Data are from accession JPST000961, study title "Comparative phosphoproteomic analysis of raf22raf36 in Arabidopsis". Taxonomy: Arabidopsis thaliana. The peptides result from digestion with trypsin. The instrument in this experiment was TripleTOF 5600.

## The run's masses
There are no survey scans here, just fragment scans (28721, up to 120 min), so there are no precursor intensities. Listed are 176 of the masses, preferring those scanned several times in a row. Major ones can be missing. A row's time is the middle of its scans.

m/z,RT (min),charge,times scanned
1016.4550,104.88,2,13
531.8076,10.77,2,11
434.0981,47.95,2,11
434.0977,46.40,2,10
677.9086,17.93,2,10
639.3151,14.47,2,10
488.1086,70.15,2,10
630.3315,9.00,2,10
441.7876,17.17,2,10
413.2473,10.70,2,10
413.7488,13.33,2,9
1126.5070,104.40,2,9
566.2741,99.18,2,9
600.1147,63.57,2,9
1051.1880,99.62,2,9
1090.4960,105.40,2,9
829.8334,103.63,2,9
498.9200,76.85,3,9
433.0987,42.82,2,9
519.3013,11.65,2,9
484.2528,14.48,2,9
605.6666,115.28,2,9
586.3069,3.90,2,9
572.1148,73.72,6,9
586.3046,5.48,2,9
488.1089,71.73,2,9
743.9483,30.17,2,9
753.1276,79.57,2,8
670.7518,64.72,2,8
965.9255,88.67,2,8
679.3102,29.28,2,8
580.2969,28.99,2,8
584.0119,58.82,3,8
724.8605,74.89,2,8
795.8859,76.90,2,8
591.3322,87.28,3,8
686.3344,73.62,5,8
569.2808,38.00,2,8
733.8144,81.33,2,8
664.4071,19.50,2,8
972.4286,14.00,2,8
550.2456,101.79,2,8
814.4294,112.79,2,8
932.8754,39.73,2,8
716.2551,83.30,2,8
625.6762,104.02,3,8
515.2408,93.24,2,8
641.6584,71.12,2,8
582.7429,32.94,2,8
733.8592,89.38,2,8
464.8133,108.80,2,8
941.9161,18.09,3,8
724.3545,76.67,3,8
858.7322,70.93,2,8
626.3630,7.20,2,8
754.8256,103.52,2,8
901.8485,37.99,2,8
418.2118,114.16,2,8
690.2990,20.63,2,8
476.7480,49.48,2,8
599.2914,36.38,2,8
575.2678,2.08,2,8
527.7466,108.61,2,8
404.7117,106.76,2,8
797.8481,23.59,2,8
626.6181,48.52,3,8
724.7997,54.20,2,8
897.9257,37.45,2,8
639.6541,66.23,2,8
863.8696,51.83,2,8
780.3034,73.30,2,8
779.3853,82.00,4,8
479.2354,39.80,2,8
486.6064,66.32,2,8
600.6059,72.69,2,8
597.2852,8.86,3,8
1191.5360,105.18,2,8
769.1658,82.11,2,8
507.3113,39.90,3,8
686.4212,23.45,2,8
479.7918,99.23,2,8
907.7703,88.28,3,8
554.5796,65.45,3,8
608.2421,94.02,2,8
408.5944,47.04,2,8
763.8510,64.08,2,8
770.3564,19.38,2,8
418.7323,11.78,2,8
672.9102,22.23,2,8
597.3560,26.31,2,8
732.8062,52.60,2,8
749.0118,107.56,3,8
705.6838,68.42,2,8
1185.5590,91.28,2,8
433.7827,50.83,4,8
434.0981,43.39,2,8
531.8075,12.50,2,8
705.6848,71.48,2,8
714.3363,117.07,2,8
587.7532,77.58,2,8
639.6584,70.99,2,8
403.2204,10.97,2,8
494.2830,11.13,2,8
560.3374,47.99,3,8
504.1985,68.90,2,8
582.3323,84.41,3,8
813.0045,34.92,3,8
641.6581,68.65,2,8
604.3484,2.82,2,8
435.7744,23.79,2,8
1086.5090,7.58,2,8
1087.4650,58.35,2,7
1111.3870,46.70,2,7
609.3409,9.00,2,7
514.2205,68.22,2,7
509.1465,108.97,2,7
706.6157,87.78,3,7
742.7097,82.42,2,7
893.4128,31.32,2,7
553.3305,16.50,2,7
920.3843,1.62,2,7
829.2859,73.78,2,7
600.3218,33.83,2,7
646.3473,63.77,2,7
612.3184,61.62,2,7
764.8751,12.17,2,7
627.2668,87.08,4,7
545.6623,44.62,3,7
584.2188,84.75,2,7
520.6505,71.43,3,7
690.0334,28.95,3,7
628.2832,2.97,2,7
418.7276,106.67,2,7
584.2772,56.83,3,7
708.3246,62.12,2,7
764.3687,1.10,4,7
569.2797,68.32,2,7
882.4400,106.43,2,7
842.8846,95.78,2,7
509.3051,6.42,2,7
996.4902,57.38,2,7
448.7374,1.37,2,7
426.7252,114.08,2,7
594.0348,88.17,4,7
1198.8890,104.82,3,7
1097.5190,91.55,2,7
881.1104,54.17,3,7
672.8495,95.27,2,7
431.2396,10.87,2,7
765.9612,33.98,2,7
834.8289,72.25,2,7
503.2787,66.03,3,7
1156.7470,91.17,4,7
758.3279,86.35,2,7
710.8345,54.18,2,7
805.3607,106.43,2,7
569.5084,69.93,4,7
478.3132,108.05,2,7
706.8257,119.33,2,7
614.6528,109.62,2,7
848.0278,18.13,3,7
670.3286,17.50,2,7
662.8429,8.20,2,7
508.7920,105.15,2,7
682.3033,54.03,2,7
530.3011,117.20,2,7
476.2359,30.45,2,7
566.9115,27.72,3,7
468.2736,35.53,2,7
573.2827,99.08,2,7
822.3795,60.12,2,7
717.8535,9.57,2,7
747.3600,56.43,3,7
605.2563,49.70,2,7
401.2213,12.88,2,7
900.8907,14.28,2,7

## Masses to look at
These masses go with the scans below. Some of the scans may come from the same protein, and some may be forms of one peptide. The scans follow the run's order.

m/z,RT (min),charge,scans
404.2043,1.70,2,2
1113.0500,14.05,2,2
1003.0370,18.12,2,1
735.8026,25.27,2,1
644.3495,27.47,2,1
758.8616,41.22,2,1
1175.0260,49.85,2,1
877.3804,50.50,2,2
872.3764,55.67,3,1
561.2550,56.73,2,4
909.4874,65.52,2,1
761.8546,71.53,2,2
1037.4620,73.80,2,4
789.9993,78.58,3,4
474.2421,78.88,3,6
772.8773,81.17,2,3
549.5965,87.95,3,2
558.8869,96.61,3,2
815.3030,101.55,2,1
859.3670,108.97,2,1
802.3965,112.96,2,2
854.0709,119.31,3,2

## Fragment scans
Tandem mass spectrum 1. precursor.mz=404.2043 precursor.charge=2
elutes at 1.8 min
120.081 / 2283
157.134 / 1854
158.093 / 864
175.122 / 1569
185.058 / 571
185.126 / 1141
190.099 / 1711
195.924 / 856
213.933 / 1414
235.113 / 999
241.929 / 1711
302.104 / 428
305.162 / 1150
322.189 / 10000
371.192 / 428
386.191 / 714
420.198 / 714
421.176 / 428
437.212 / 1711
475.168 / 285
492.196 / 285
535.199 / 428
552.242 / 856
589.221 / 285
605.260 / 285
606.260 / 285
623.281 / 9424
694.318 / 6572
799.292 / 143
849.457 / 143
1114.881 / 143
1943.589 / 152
Fragment matches: 120.081: immonium F, 157.134: a2, 158.093: y1-NH3, 185.126: b2, 305.162: y2-NH3, 322.189: y2, 371.192: b4, 437.212: y3, 552.242: y4, 605.260: y5-H2O, 606.260: y5-NH3, 623.281: y5, 694.318: y6
Top hit: LAADDFR
Chance of being right: 0.95
Lower-ranked matches: none found

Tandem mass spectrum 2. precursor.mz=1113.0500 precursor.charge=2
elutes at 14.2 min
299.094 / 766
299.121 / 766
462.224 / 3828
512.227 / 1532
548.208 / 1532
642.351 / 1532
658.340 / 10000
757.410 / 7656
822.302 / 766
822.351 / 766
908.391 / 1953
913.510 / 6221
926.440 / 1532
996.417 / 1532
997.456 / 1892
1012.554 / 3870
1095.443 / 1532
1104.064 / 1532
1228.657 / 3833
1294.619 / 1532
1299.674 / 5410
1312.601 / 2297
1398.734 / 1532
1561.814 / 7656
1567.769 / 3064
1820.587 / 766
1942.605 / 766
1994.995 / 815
Fragment matches: 462.224: y4, 548.208: b5-NH3, 658.340: y6, 757.410: y7, 913.510: y9, 926.440: b8, 997.456: b9, 1012.554: y10, 1104.064: parent-H2O++, 1228.657: y12, 1294.619: b12-H2O, 1299.674: y13, 1312.601: b12, 1398.734: y14, 1561.814: y15, 1567.769: b15
Top hit: TSDNFVYVASEVGVVPVDEAK
Chance of being right: 0.90
Lower-ranked matches: none found

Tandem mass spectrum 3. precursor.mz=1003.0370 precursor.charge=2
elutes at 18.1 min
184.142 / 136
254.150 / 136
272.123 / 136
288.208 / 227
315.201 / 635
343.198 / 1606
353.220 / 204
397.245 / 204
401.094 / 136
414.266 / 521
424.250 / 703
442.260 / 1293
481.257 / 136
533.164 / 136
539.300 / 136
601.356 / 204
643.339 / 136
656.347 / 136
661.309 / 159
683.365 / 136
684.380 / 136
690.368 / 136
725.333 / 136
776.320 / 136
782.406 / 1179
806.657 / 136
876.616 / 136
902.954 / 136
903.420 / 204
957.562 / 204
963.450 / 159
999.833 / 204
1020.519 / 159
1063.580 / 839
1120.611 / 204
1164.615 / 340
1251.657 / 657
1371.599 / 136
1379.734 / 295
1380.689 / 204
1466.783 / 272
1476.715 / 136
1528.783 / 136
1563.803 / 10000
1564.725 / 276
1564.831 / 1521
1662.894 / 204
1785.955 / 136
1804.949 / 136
Fragment matches: 254.150: b3-H2O, 288.208: y2, 315.201: a4, 343.198: b4, 424.250: b5-H2O, 442.260: b5, 601.356: y5, 683.365: b8, 690.368: y13++, 782.406: y15++, 1063.580: y9, 1164.615: y10, 1251.657: y11, 1379.734: y13, 1563.803: y15, 1662.894: y16, 1804.949: y18
Top hit: VTAAVPSGASTGIYEALELR
Chance of being right: 0.99
Lower-ranked matches: none found

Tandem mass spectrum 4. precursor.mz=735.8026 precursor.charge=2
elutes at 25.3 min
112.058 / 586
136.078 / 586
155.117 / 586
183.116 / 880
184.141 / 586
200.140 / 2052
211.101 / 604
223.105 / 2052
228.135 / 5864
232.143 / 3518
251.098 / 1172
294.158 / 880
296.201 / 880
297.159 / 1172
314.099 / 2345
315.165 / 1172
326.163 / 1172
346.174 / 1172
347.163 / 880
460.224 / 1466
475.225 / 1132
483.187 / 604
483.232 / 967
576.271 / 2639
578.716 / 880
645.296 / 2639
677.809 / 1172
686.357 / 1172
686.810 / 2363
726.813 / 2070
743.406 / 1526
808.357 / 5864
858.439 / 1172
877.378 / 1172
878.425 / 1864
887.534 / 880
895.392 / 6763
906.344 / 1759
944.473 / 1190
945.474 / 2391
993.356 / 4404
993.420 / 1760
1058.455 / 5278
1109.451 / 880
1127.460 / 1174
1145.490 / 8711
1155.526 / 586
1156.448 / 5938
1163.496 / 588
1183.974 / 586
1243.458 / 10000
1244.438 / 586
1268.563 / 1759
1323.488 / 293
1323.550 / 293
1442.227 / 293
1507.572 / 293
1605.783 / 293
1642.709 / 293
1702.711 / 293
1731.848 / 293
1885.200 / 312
Fragment matches: 136.078: immonium Y, 200.140: a2, 228.135: b2, 232.143: y2, 297.159: b3-H2O, 315.165: b3, 347.163: y3, 460.224: b4-H2O, 475.225: y5, 576.271: y6, 578.716: y10++, 645.296: y7-H3PO4, 686.810: parent-H3PO4++, 808.357: y8-H3PO4, 895.392: y9-H3PO4, 906.344: y8, 993.356: y9, 1058.455: y10-H3PO4, 1145.490: y11-H3PO4, 1156.448: y10, 1243.458: y11
Top hit: NLSYSYS(ph)TGADGR
Chance of being right: 0.90
Lower-ranked matches: none found

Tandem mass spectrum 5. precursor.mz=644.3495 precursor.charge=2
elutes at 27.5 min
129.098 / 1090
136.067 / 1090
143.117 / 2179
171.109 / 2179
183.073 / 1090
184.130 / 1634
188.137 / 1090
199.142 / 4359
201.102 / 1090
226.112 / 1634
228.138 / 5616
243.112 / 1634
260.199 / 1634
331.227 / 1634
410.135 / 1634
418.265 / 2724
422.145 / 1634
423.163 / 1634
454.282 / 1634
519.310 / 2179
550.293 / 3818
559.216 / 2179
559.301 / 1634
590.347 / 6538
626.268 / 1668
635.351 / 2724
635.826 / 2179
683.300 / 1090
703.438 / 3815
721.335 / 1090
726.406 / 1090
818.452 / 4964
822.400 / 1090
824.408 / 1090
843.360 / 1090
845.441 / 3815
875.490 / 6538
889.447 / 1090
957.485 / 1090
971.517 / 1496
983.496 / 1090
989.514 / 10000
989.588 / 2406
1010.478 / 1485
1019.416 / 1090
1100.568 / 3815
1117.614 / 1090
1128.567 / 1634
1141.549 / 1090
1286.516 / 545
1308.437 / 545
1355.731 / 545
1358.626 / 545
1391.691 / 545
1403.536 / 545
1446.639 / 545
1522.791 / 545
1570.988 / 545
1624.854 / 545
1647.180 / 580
Fragment matches: 143.117: a2, 171.109: b2, 260.199: y2, 418.265: y4, 519.310: y5, 550.293: y11-H2O++, 559.301: y11++, 590.347: y6, 635.351: parent-H2O++, 635.826: parent-NH3++, 703.438: y7, 818.452: y8, 875.490: y9, 971.517: y10-H2O, 989.514: y10, 1010.478: b11-H2O, 1100.568: y11-NH3
Top hit: GLQNGDIATSAIK
Chance of being right: 0.99
Lower-ranked matches: none found

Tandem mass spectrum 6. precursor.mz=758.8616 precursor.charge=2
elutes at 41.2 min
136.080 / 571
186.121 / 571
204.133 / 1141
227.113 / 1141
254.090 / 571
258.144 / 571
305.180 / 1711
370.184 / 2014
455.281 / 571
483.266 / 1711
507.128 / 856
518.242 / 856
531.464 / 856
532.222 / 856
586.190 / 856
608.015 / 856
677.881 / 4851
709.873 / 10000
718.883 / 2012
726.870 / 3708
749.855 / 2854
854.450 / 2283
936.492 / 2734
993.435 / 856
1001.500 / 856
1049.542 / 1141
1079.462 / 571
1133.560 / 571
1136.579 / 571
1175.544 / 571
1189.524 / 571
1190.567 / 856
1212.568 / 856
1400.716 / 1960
Fragment matches: 204.133: y2, 227.113: b2-NH3, 258.144: LGS internal, 305.180: y3, 370.184: b4-H3PO4, 483.266: b5-H3PO4, 709.873: parent-H3PO4++, 749.855: parent-H2O++, 854.450: b9-H3PO4, 936.492: y9, 1001.500: b10-H3PO4, 1212.568: b11
Top hit: SRGS(ph)LGSLNM(ox)ITGK
Chance of being right: 0.60
Lower-ranked matches: S(ph)RGSLGSLNM(ox)ITGK - 0.30

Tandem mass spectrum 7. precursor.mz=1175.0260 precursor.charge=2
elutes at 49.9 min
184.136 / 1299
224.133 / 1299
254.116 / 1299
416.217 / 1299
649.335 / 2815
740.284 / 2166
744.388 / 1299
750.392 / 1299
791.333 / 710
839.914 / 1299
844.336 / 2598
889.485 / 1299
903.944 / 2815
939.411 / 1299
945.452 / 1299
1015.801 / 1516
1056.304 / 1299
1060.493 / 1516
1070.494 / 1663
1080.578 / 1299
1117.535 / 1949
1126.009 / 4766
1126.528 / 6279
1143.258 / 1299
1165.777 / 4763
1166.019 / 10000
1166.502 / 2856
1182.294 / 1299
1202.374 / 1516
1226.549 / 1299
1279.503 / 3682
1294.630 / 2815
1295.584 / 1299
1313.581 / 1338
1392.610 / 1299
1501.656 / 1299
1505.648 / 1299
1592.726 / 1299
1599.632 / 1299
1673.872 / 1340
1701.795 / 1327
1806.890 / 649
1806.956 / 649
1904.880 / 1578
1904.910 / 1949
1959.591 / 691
Fragment matches: 416.217: SQSI internal, 649.335: y5, 740.284: b7-NH3, 750.392: y6, 844.336: b8, 903.944: y17-H3PO4++, 939.411: b9-H2O, 1060.493: y19++, 1070.494: b10, 1126.009: parent-H3PO4++, 1166.019: parent-H2O++, 1166.502: parent-NH3++, 1226.549: b12-H3PO4, 1279.503: y11, 1294.630: y12-H3PO4, 1313.581: b13-H3PO4, 1392.610: y12, 1501.656: b15-H3PO4, 1592.726: y14, 1599.632: b15, 1806.890: y17-H3PO4, 1904.880: y17
Top hit: DNNTPSQSIISS(ph)STSTM(ox)QNLK
Chance of being right: 0.25
Lower-ranked matches: DNNTPSQSIISSS(ph)TSTM(ox)QNLK - 0.25; DNNTPSQSIIS(ph)SSTSTM(ox)QNLK - 0.15; DNNTPSQSIISSSTS(ph)TM(ox)QNLK - 0.10; another sequence or form - 0.25

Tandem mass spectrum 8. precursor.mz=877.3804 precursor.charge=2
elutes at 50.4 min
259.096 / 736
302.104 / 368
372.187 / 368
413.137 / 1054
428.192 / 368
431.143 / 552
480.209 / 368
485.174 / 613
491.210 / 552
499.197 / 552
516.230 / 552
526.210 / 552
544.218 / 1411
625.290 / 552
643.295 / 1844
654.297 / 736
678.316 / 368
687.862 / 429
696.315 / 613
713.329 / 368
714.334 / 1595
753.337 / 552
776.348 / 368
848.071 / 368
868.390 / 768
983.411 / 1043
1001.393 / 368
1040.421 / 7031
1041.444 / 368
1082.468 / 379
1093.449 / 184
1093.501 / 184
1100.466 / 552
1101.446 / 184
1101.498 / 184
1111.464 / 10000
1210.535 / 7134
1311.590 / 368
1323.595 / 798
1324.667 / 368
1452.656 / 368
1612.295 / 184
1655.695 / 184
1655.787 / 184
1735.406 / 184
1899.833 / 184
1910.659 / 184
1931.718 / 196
Fragment matches: 413.137: b4-NH3, 526.210: b5-NH3, 625.290: b6-NH3, 654.297: y6, 696.315: b7-NH3, 753.337: b8-NH3, 868.390: y8, 983.411: y9, 1040.421: y10, 1082.468: b11-NH3, 1093.449: y11-H2O, 1111.464: y11, 1210.535: y12, 1323.595: y13, 1452.656: y14
Top hit: NGEEIVAGDDVYGGSDR picked at isotope +1
Chance of being right: 0.90
Lower-ranked matches: none found

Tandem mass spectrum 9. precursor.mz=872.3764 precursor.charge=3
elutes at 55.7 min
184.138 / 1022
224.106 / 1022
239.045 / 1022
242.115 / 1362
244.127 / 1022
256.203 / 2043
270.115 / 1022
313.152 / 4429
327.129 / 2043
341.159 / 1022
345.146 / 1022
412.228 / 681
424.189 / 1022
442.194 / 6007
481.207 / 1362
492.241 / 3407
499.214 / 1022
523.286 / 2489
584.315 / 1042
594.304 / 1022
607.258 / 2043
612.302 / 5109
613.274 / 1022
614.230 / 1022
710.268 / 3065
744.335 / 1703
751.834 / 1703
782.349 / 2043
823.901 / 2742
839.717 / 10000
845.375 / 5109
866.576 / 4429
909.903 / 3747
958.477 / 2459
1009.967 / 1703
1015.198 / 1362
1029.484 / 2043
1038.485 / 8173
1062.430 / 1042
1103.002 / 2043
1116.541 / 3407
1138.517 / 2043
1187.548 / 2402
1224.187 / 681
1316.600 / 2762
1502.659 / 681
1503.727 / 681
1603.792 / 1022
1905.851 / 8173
Fragment matches: 242.115: b3-H3PO4, 313.152: b4-H3PO4, 442.194: b5-H3PO4, 492.241: y4, 499.214: b6-H3PO4, 607.258: y5, 612.302: b7-H3PO4, 710.268: b7, 744.335: y6, 751.834: y14++, 839.717: parent-H3PO4+++, 845.375: y7, 909.903: y17++, 958.477: y8, 1009.967: y19++, 1029.484: y9, 1038.485: y20++, 1062.430: b21++, 1103.002: y21++, 1116.541: y10, 1138.517: y22++, 1187.548: y11, 1316.600: y12, 1502.659: y14, 1905.851: y18
Top hit: T(ph)ASAEGLSTNTGEEASAITHDETSR
Chance of being right: 0.55
Lower-ranked matches: TAS(ph)AEGLSTNTGEEASAITHDETSR - 0.40

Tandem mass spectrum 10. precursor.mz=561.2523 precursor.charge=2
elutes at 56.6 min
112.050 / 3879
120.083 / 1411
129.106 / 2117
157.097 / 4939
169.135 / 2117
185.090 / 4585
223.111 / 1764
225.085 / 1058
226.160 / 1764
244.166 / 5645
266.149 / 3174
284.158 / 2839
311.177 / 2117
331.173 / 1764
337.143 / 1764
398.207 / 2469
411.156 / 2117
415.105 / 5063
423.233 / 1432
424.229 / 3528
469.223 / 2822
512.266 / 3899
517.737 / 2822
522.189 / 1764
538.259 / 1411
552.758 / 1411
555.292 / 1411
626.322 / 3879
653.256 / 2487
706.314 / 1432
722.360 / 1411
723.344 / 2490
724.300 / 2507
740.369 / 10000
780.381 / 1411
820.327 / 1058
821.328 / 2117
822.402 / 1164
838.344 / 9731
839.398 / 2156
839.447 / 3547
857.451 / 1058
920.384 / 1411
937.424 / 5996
Fragment matches: 157.097: a2, 185.090: b2, 244.166: y2, 266.149: b3-H2O, 284.158: b3, 398.207: b4, 411.156: y3, 512.266: parent-H3PO4++, 517.737: y9++, 522.189: y4-NH3, 555.292: y5-H3PO4, 626.322: y6-H3PO4, 653.256: y5, 724.300: y6, 740.369: y7-H3PO4, 820.327: y7-H2O, 821.328: y7-NH3, 838.344: y7, 839.447: y8-H3PO4, 920.384: y8-NH3, 937.424: y8
Top hit: SPVNANQS(ph)PK
Chance of being right: 0.99
Lower-ranked matches: none found

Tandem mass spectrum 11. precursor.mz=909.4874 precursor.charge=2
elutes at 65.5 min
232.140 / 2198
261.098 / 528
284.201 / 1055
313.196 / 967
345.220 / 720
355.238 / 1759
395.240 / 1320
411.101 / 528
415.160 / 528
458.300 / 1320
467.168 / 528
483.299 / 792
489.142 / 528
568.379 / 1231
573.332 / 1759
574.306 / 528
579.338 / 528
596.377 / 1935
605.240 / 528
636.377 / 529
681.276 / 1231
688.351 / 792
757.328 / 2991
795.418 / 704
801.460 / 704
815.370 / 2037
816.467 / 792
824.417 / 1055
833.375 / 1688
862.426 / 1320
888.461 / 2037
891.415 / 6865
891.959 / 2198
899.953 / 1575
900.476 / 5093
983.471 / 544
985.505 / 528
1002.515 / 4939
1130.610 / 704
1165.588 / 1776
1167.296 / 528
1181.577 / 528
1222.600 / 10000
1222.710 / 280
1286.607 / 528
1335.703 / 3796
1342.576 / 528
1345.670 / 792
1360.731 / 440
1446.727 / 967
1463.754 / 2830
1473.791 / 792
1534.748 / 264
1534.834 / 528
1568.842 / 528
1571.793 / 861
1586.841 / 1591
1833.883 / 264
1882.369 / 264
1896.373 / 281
Fragment matches: 232.140: y2, 284.201: b3, 345.220: y3, 355.238: b4, 458.300: y4, 483.299: b5, 568.379: a6, 573.332: y5, 596.377: b6, 636.377: b7-NH3, 688.351: y6, 801.460: y7, 816.467: b8, 900.476: parent-H2O++, 985.505: y9-NH3, 1002.515: y9, 1130.610: b11, 1165.588: y10, 1222.600: y11, 1335.703: y12, 1446.727: y13-NH3, 1463.754: y13, 1568.842: b15-H2O, 1586.841: b15
Top hit: GILAQLGYNSLDDIIGR
Chance of being right: 0.99
Lower-ranked matches: none found

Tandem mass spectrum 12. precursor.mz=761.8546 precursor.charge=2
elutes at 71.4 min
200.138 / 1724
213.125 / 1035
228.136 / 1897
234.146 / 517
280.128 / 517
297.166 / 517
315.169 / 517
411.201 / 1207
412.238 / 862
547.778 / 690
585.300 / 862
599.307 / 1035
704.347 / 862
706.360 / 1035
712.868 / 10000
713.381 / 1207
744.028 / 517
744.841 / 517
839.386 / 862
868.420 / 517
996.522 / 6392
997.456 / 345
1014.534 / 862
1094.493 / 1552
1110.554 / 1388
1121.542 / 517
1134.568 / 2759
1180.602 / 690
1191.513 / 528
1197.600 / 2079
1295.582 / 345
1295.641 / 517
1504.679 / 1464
Fragment matches: 200.138: a2, 228.136: b2, 234.146: y2, 315.169: b3, 411.201: b4-H2O, 585.300: y6-H3PO4, 599.307: y12-H3PO4++, 712.868: parent-H3PO4++, 839.386: y7, 996.522: y10-H3PO4, 997.456: y9, 1134.568: b11-H3PO4, 1191.513: y11-NH3, 1197.600: y12-H3PO4, 1295.582: y12
Top hit: NLSNPSARPNT(ph)GSK
Chance of being right: 0.70
Lower-ranked matches: NLSNPSARPNTGS(ph)K - 0.25

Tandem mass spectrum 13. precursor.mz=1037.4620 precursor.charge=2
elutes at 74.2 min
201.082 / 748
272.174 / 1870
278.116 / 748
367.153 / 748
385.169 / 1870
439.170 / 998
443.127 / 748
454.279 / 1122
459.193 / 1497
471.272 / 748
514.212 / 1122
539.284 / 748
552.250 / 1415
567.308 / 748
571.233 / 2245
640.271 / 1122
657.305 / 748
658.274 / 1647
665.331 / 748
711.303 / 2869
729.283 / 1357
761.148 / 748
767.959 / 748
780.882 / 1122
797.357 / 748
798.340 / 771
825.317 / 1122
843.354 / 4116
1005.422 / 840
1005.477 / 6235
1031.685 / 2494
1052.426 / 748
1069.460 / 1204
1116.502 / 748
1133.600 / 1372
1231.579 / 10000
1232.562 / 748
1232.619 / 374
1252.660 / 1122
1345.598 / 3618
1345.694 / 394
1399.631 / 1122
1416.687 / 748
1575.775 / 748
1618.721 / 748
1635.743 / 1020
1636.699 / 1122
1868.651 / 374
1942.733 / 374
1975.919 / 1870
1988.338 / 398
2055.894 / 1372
Fragment matches: 272.174: y2, 385.169: b4, 439.170: y3, 454.279: y4-H3PO4, 514.212: b5, 552.250: y4, 567.308: y10-H3PO4++, 571.233: b6, 658.274: b7, 665.331: y5, 711.303: b8-H2O, 843.354: b9, 1005.477: y8, 1052.426: b11-NH3, 1069.460: b11, 1116.502: y9-H2O, 1133.600: y10-H3PO4, 1231.579: y10, 1345.598: y11, 1399.631: y12-NH3, 1618.721: b16-NH3, 1635.743: b16
Top hit: (pyro)-QTTAEGSANPEPDQILS(ph)PR
Chance of being right: 0.99
Lower-ranked matches: none found

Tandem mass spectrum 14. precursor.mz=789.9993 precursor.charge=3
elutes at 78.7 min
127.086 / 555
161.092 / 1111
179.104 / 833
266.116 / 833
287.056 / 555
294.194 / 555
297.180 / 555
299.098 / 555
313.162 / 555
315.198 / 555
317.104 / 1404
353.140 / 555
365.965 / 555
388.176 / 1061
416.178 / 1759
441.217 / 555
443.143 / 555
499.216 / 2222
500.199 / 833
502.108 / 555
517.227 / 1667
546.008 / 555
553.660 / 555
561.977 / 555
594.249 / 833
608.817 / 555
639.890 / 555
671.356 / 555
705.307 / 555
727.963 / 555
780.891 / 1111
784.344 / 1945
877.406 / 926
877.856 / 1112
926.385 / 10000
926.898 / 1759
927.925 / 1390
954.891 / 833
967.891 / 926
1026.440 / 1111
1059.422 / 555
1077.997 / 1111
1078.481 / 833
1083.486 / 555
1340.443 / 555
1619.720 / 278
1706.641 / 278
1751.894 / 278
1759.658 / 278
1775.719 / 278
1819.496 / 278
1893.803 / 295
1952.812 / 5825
Fragment matches: 299.098: b3-H2O, 317.104: b3, 416.178: b4, 443.143: PDDD internal, 499.216: b5-H2O, 500.199: b5-NH3, 517.227: b5, 705.307: y12++, 877.406: y16-H3PO4++, 877.856: y15++, 926.385: y16++, 927.925: y17-H3PO4++, 967.891: y17-H2O++, 1026.440: y18++, 1077.997: y20-H3PO4++, 1952.812: y17
Top hit: DSNVTPDDDVSGM(ox)RS(ph)PSAFFK
Chance of being right: 0.55
Lower-ranked matches: DSNVTPDDDVSGM(ox)RSPS(ph)AFFK - 0.20; DSNVTPDDDVS(ph)GM(ox)RSPSAFFK - 0.10

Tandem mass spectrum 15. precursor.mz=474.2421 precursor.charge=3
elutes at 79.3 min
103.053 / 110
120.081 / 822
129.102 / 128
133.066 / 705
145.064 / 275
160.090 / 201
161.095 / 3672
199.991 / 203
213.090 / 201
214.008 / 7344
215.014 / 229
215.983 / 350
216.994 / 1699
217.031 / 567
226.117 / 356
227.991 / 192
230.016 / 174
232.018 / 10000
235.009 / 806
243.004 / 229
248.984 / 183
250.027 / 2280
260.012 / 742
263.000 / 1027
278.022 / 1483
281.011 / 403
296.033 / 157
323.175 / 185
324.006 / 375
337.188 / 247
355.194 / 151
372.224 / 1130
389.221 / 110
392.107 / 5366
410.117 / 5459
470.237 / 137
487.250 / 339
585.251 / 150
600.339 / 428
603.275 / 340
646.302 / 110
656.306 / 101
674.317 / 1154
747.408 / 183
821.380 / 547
Fragment matches: 120.081: immonium F, 129.102: y1-H2O, 323.175: b3-H2O, 355.194: y3-NH3, 372.224: y3, 470.237: b4-H2O, 487.250: y4, 600.339: y5, 603.275: b5, 656.306: b6-H2O, 674.317: b6, 747.408: y6, 821.380: b7
Top hit: KPDFDAFIDPQK
Chance of being right: 0.90
Lower-ranked matches: none found

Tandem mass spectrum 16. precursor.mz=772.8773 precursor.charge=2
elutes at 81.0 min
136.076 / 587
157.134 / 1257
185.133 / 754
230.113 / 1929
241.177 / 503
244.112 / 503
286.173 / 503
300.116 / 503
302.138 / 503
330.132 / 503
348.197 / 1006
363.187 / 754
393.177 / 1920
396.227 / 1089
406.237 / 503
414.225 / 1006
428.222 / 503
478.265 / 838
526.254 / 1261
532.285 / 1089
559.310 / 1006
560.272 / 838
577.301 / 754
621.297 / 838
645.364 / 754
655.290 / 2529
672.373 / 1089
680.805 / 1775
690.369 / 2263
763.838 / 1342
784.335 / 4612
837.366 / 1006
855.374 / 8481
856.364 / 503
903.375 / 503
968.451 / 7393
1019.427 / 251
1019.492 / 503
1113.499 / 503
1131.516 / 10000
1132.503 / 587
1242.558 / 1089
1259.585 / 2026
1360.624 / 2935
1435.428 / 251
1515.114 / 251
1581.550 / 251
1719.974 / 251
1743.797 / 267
Fragment matches: 136.076: immonium Y, 157.134: a2, 230.113: TQ internal, 286.173: b3, 363.187: y3, 393.177: TQY internal, 396.227: b4-H2O, 526.254: y4, 560.272: b5-NH3, 577.301: b5, 621.297: y10-H2O++, 655.290: y5, 672.373: b6-H2O, 680.805: y11++, 690.369: b6, 784.335: y6, 837.366: y7-H2O, 855.374: y7, 968.451: y8, 1019.492: b9, 1113.499: y9-H2O, 1131.516: y9, 1242.558: y10-NH3, 1259.585: y10, 1360.624: y11
Top hit: AITQYLAEEYSEK
Chance of being right: 0.99
Lower-ranked matches: none found

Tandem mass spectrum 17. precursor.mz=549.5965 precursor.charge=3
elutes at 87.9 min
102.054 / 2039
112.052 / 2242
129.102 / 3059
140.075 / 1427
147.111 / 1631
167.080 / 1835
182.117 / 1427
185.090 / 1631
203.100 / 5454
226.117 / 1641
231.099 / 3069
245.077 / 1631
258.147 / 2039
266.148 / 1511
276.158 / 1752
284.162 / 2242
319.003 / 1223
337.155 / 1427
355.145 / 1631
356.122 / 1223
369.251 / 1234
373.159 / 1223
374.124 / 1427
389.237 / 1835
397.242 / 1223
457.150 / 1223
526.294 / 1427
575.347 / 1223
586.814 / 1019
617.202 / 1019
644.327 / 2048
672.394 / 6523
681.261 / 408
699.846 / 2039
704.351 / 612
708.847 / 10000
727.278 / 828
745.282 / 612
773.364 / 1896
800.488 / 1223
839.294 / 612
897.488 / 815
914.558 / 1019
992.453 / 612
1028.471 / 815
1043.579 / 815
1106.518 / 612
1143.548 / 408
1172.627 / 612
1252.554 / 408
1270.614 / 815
Fragment matches: 102.054: immonium E, 129.102: y1-H2O, 147.111: y1, 203.100: a2, 231.099: b2, 245.077: ED internal, 258.147: y2-H2O, 266.148: PSV-H2O internal, 276.158: y2, 284.162: PSV internal, 389.237: y3, 397.242: PSVI internal, 457.150: b4-H2O, 575.347: y5, 586.814: y10++, 644.327: y11++, 672.394: y6, 699.846: y12-H2O++, 708.847: y12++, 773.364: y13++, 800.488: y7, 1043.579: y9, 1172.627: y10, 1270.614: y11-NH3
Top hit: TEEDEENKPSVIEK
Chance of being right: 0.99
Lower-ranked matches: none found

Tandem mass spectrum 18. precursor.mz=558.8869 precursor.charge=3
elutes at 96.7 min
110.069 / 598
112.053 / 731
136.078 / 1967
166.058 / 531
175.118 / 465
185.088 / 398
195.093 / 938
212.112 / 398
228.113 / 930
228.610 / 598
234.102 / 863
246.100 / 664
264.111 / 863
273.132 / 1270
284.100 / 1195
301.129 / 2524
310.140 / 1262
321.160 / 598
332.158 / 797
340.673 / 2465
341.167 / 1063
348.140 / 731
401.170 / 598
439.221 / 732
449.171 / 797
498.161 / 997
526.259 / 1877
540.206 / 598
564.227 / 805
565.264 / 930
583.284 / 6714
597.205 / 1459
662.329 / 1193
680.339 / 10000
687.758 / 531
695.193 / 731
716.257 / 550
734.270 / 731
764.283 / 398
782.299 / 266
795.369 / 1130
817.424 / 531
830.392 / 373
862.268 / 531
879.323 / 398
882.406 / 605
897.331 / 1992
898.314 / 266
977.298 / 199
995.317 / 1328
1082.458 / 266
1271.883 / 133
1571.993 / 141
Fragment matches: 110.069: immonium H, 136.078: immonium Y, 175.118: y1, 273.132: a2, 301.129: b2, 321.160: y2-NH3, 332.158: y6-NH3++, 340.673: y6++, 348.140: b6-H3PO4++, 449.171: b8-H3PO4++, 498.161: b8++, 526.259: y4, 564.227: b5-H3PO4, 565.264: y5-H2O, 583.284: y5, 662.329: y6-H2O, 680.339: y6, 687.758: y12++, 782.299: b7-H3PO4, 795.369: y7, 862.268: b7-H2O, 882.406: y8, 897.331: b8-H3PO4, 977.298: b8-H2O, 995.317: b8, 1082.458: y10-H3PO4
Top hit: YHGHS(ph)MSDPGSTYR
Chance of being right: 0.90
Lower-ranked matches: none found

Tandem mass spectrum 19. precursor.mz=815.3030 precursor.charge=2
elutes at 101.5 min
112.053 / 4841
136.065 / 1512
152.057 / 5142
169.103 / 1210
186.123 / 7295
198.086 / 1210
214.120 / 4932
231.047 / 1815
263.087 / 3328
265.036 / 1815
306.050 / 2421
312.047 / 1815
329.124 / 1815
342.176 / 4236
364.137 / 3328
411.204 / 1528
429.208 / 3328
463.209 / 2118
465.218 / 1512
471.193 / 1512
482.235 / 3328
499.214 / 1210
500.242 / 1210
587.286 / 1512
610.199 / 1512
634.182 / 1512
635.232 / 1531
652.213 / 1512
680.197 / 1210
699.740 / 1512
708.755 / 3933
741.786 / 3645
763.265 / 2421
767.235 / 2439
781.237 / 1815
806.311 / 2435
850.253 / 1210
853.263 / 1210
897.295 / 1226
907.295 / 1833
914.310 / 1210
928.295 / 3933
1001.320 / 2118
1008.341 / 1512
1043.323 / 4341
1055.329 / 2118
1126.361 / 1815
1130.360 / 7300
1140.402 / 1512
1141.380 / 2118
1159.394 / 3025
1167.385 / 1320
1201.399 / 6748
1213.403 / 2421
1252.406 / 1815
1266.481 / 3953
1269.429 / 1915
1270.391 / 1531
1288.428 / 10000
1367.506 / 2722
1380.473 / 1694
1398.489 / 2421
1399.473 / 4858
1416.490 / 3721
Fragment matches: 186.123: a2, 214.120: b2, 263.087: y2, 342.176: b3, 364.137: y3, 411.204: b4-H2O, 429.208: b4, 463.209: y4, 482.235: b5-H2O, 500.242: b5, 587.286: b6, 680.197: DGC(gsh)V internal, 806.311: parent-H2O++, 853.263: y5-H2O, 928.295: y6, 1043.323: y7, 1130.360: y8, 1167.385: b9, 1201.399: y9, 1266.481: b10, 1288.428: y10, 1367.506: b11, 1398.489: y11-H2O, 1399.473: y11-NH3, 1416.490: y11
Top hit: NVQSASDGC(gsh)VTDE
Chance of being right: 0.85
Lower-ranked matches: another sequence or form - 0.15

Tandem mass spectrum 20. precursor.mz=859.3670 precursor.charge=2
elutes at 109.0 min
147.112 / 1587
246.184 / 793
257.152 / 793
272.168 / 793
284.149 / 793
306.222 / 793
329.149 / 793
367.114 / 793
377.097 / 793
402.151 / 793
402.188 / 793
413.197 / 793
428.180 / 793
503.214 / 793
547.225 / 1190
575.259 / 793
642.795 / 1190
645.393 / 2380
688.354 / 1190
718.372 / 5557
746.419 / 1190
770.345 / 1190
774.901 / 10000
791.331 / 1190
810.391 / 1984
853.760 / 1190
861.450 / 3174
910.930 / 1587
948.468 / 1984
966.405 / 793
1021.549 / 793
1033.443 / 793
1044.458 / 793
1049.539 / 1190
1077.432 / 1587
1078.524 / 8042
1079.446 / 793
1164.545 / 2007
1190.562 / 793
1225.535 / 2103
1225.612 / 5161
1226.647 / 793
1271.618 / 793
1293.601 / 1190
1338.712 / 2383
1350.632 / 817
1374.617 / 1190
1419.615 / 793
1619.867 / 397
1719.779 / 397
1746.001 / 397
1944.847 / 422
Fragment matches: 147.112: y1, 246.184: y2, 746.419: y6, 810.391: parent-H3PO4++, 861.450: y7, 948.468: y8, 1049.539: y9, 1164.545: y10, 1293.601: y11, 1350.632: y12, 1419.615: y13-H2O
Top hit: S(ph)ISGEDTSDWSNLVK
Chance of being right: 0.85
Lower-ranked matches: SIS(ph)GEDTSDWSNLVK - 0.10

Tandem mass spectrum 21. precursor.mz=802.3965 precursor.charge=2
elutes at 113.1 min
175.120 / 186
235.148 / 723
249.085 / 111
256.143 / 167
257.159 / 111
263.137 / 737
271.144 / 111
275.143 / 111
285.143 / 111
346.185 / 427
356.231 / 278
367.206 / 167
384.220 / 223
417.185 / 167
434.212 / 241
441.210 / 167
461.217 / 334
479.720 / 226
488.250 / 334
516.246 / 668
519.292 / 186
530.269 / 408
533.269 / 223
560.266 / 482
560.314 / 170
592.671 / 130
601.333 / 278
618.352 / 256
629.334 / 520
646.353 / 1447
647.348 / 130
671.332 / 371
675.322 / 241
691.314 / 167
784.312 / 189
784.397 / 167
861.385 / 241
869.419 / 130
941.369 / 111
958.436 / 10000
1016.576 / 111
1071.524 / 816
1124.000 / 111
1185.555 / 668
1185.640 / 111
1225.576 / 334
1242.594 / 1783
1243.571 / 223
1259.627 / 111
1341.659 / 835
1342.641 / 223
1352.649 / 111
Fragment matches: 175.120: y1, 235.148: a2, 263.137: b2, 346.185: y3, 461.217: y4, 479.720: y8++, 516.246: b5-NH3, 533.269: b5, 629.334: b6-NH3, 646.353: b6, 671.332: y12++, 861.385: y7, 958.436: y8, 1071.524: y9, 1185.555: y10, 1225.576: y11-NH3, 1242.594: y11, 1341.659: y12
Top hit: VYVGNLPWDVDNGR
Chance of being right: 0.99
Lower-ranked matches: none found

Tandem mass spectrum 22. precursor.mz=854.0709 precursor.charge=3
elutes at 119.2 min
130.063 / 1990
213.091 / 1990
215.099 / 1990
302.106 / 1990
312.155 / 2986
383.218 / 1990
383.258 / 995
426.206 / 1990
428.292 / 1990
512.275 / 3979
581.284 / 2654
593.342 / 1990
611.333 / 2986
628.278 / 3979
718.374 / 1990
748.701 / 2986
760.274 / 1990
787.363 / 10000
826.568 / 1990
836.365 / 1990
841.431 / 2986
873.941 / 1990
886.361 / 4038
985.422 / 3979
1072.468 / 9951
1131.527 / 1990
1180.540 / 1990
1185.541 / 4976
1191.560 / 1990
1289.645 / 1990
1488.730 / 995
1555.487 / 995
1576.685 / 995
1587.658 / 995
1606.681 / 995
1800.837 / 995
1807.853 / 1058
Fragment matches: 312.155: PDV internal, 512.275: b5, 611.333: b6, 628.278: y5, 787.363: y21+++, 886.361: y7, 985.422: y8, 1072.468: y9, 1180.540: y21++, 1185.541: y10, 1488.730: b14
Top hit: SLPDVVTS(ph)PTQGLISVEEDNHSR
Chance of being right: 0.65
Lower-ranked matches: SLPDVVTSPT(ph)QGLISVEEDNHSR - 0.15; SLPDVVT(ph)SPTQGLISVEEDNHSR - 0.10

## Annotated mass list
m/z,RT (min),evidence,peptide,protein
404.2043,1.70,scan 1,LAADDFR,"KRT10 of Homo sapiens (or a close relative), a contaminant"
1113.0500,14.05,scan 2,TSDNFVYVASEVGVVPVDEAK,GLU1
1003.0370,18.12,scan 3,VTAAVPSGASTGIYEALELR,ENO2
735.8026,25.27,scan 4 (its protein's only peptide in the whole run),NLSYSYS(ph)TGADGR,ABCB19 (rests on one peptide)
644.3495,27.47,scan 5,GLQNGDIATSAIK,GLU1
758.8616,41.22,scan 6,SRGS(ph)LGSLNM(ox)ITGK (site uncertain),BZIP16
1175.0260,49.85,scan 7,DNNTPSQSIISS(ph)STSTM(ox)QNLK (only a guess),"RPN3A, if the peptide is right"
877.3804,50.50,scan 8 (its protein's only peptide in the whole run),NGEEIVAGDDVYGGSDR picked at isotope +1,At3g57050 (rests on one peptide)
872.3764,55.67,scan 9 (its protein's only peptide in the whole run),T(ph)ASAEGLSTNTGEEASAITHDETSR (site uncertain),MSBP2 (rests on one peptide)
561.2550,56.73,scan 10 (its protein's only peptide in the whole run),SPVNANQS(ph)PK,HDT2 (rests on one peptide)
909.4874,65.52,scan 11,GILAQLGYNSLDDIIGR,GLU1
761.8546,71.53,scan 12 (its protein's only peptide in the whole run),NLSNPSARPNT(ph)GSK (site uncertain),TIF3D1 (rests on one peptide)
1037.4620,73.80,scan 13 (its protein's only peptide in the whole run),(pyro)-QTTAEGSANPEPDQILS(ph)PR,PUP18 (rests on one peptide)
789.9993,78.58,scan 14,DSNVTPDDDVSGM(ox)RS(ph)PSAFFK (site uncertain),VCS
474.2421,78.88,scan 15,KPDFDAFIDPQK,At1g32060
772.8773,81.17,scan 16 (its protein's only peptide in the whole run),AITQYLAEEYSEK,GSTF8 (rests on one peptide)
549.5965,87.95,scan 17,TEEDEENKPSVIEK,COR47
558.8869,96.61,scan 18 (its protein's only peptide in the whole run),YHGHS(ph)MSDPGSTYR,E1 ALPHA (or a close relative) (rests on one peptide)
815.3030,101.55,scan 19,NVQSASDGC(gsh)VTDE,DHAD
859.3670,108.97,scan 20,S(ph)ISGEDTSDWSNLVK (site uncertain),BZIP30
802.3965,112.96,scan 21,VYVGNLPWDVDNGR,CP31A
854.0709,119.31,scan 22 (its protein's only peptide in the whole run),SLPDVVTS(ph)PTQGLISVEEDNHSR (site uncertain),FHY3 (rests on one peptide)

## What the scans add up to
- Scans 2, 5 and 11: 3 peptides of Ferredoxin-dependent glutamate synthase 1, chloroplastic/mitochondrial (GLU1, Q9ZNZ7). These scans cover residues 467-487, 1031-1043 and 1283-1299 of its 1622 residues.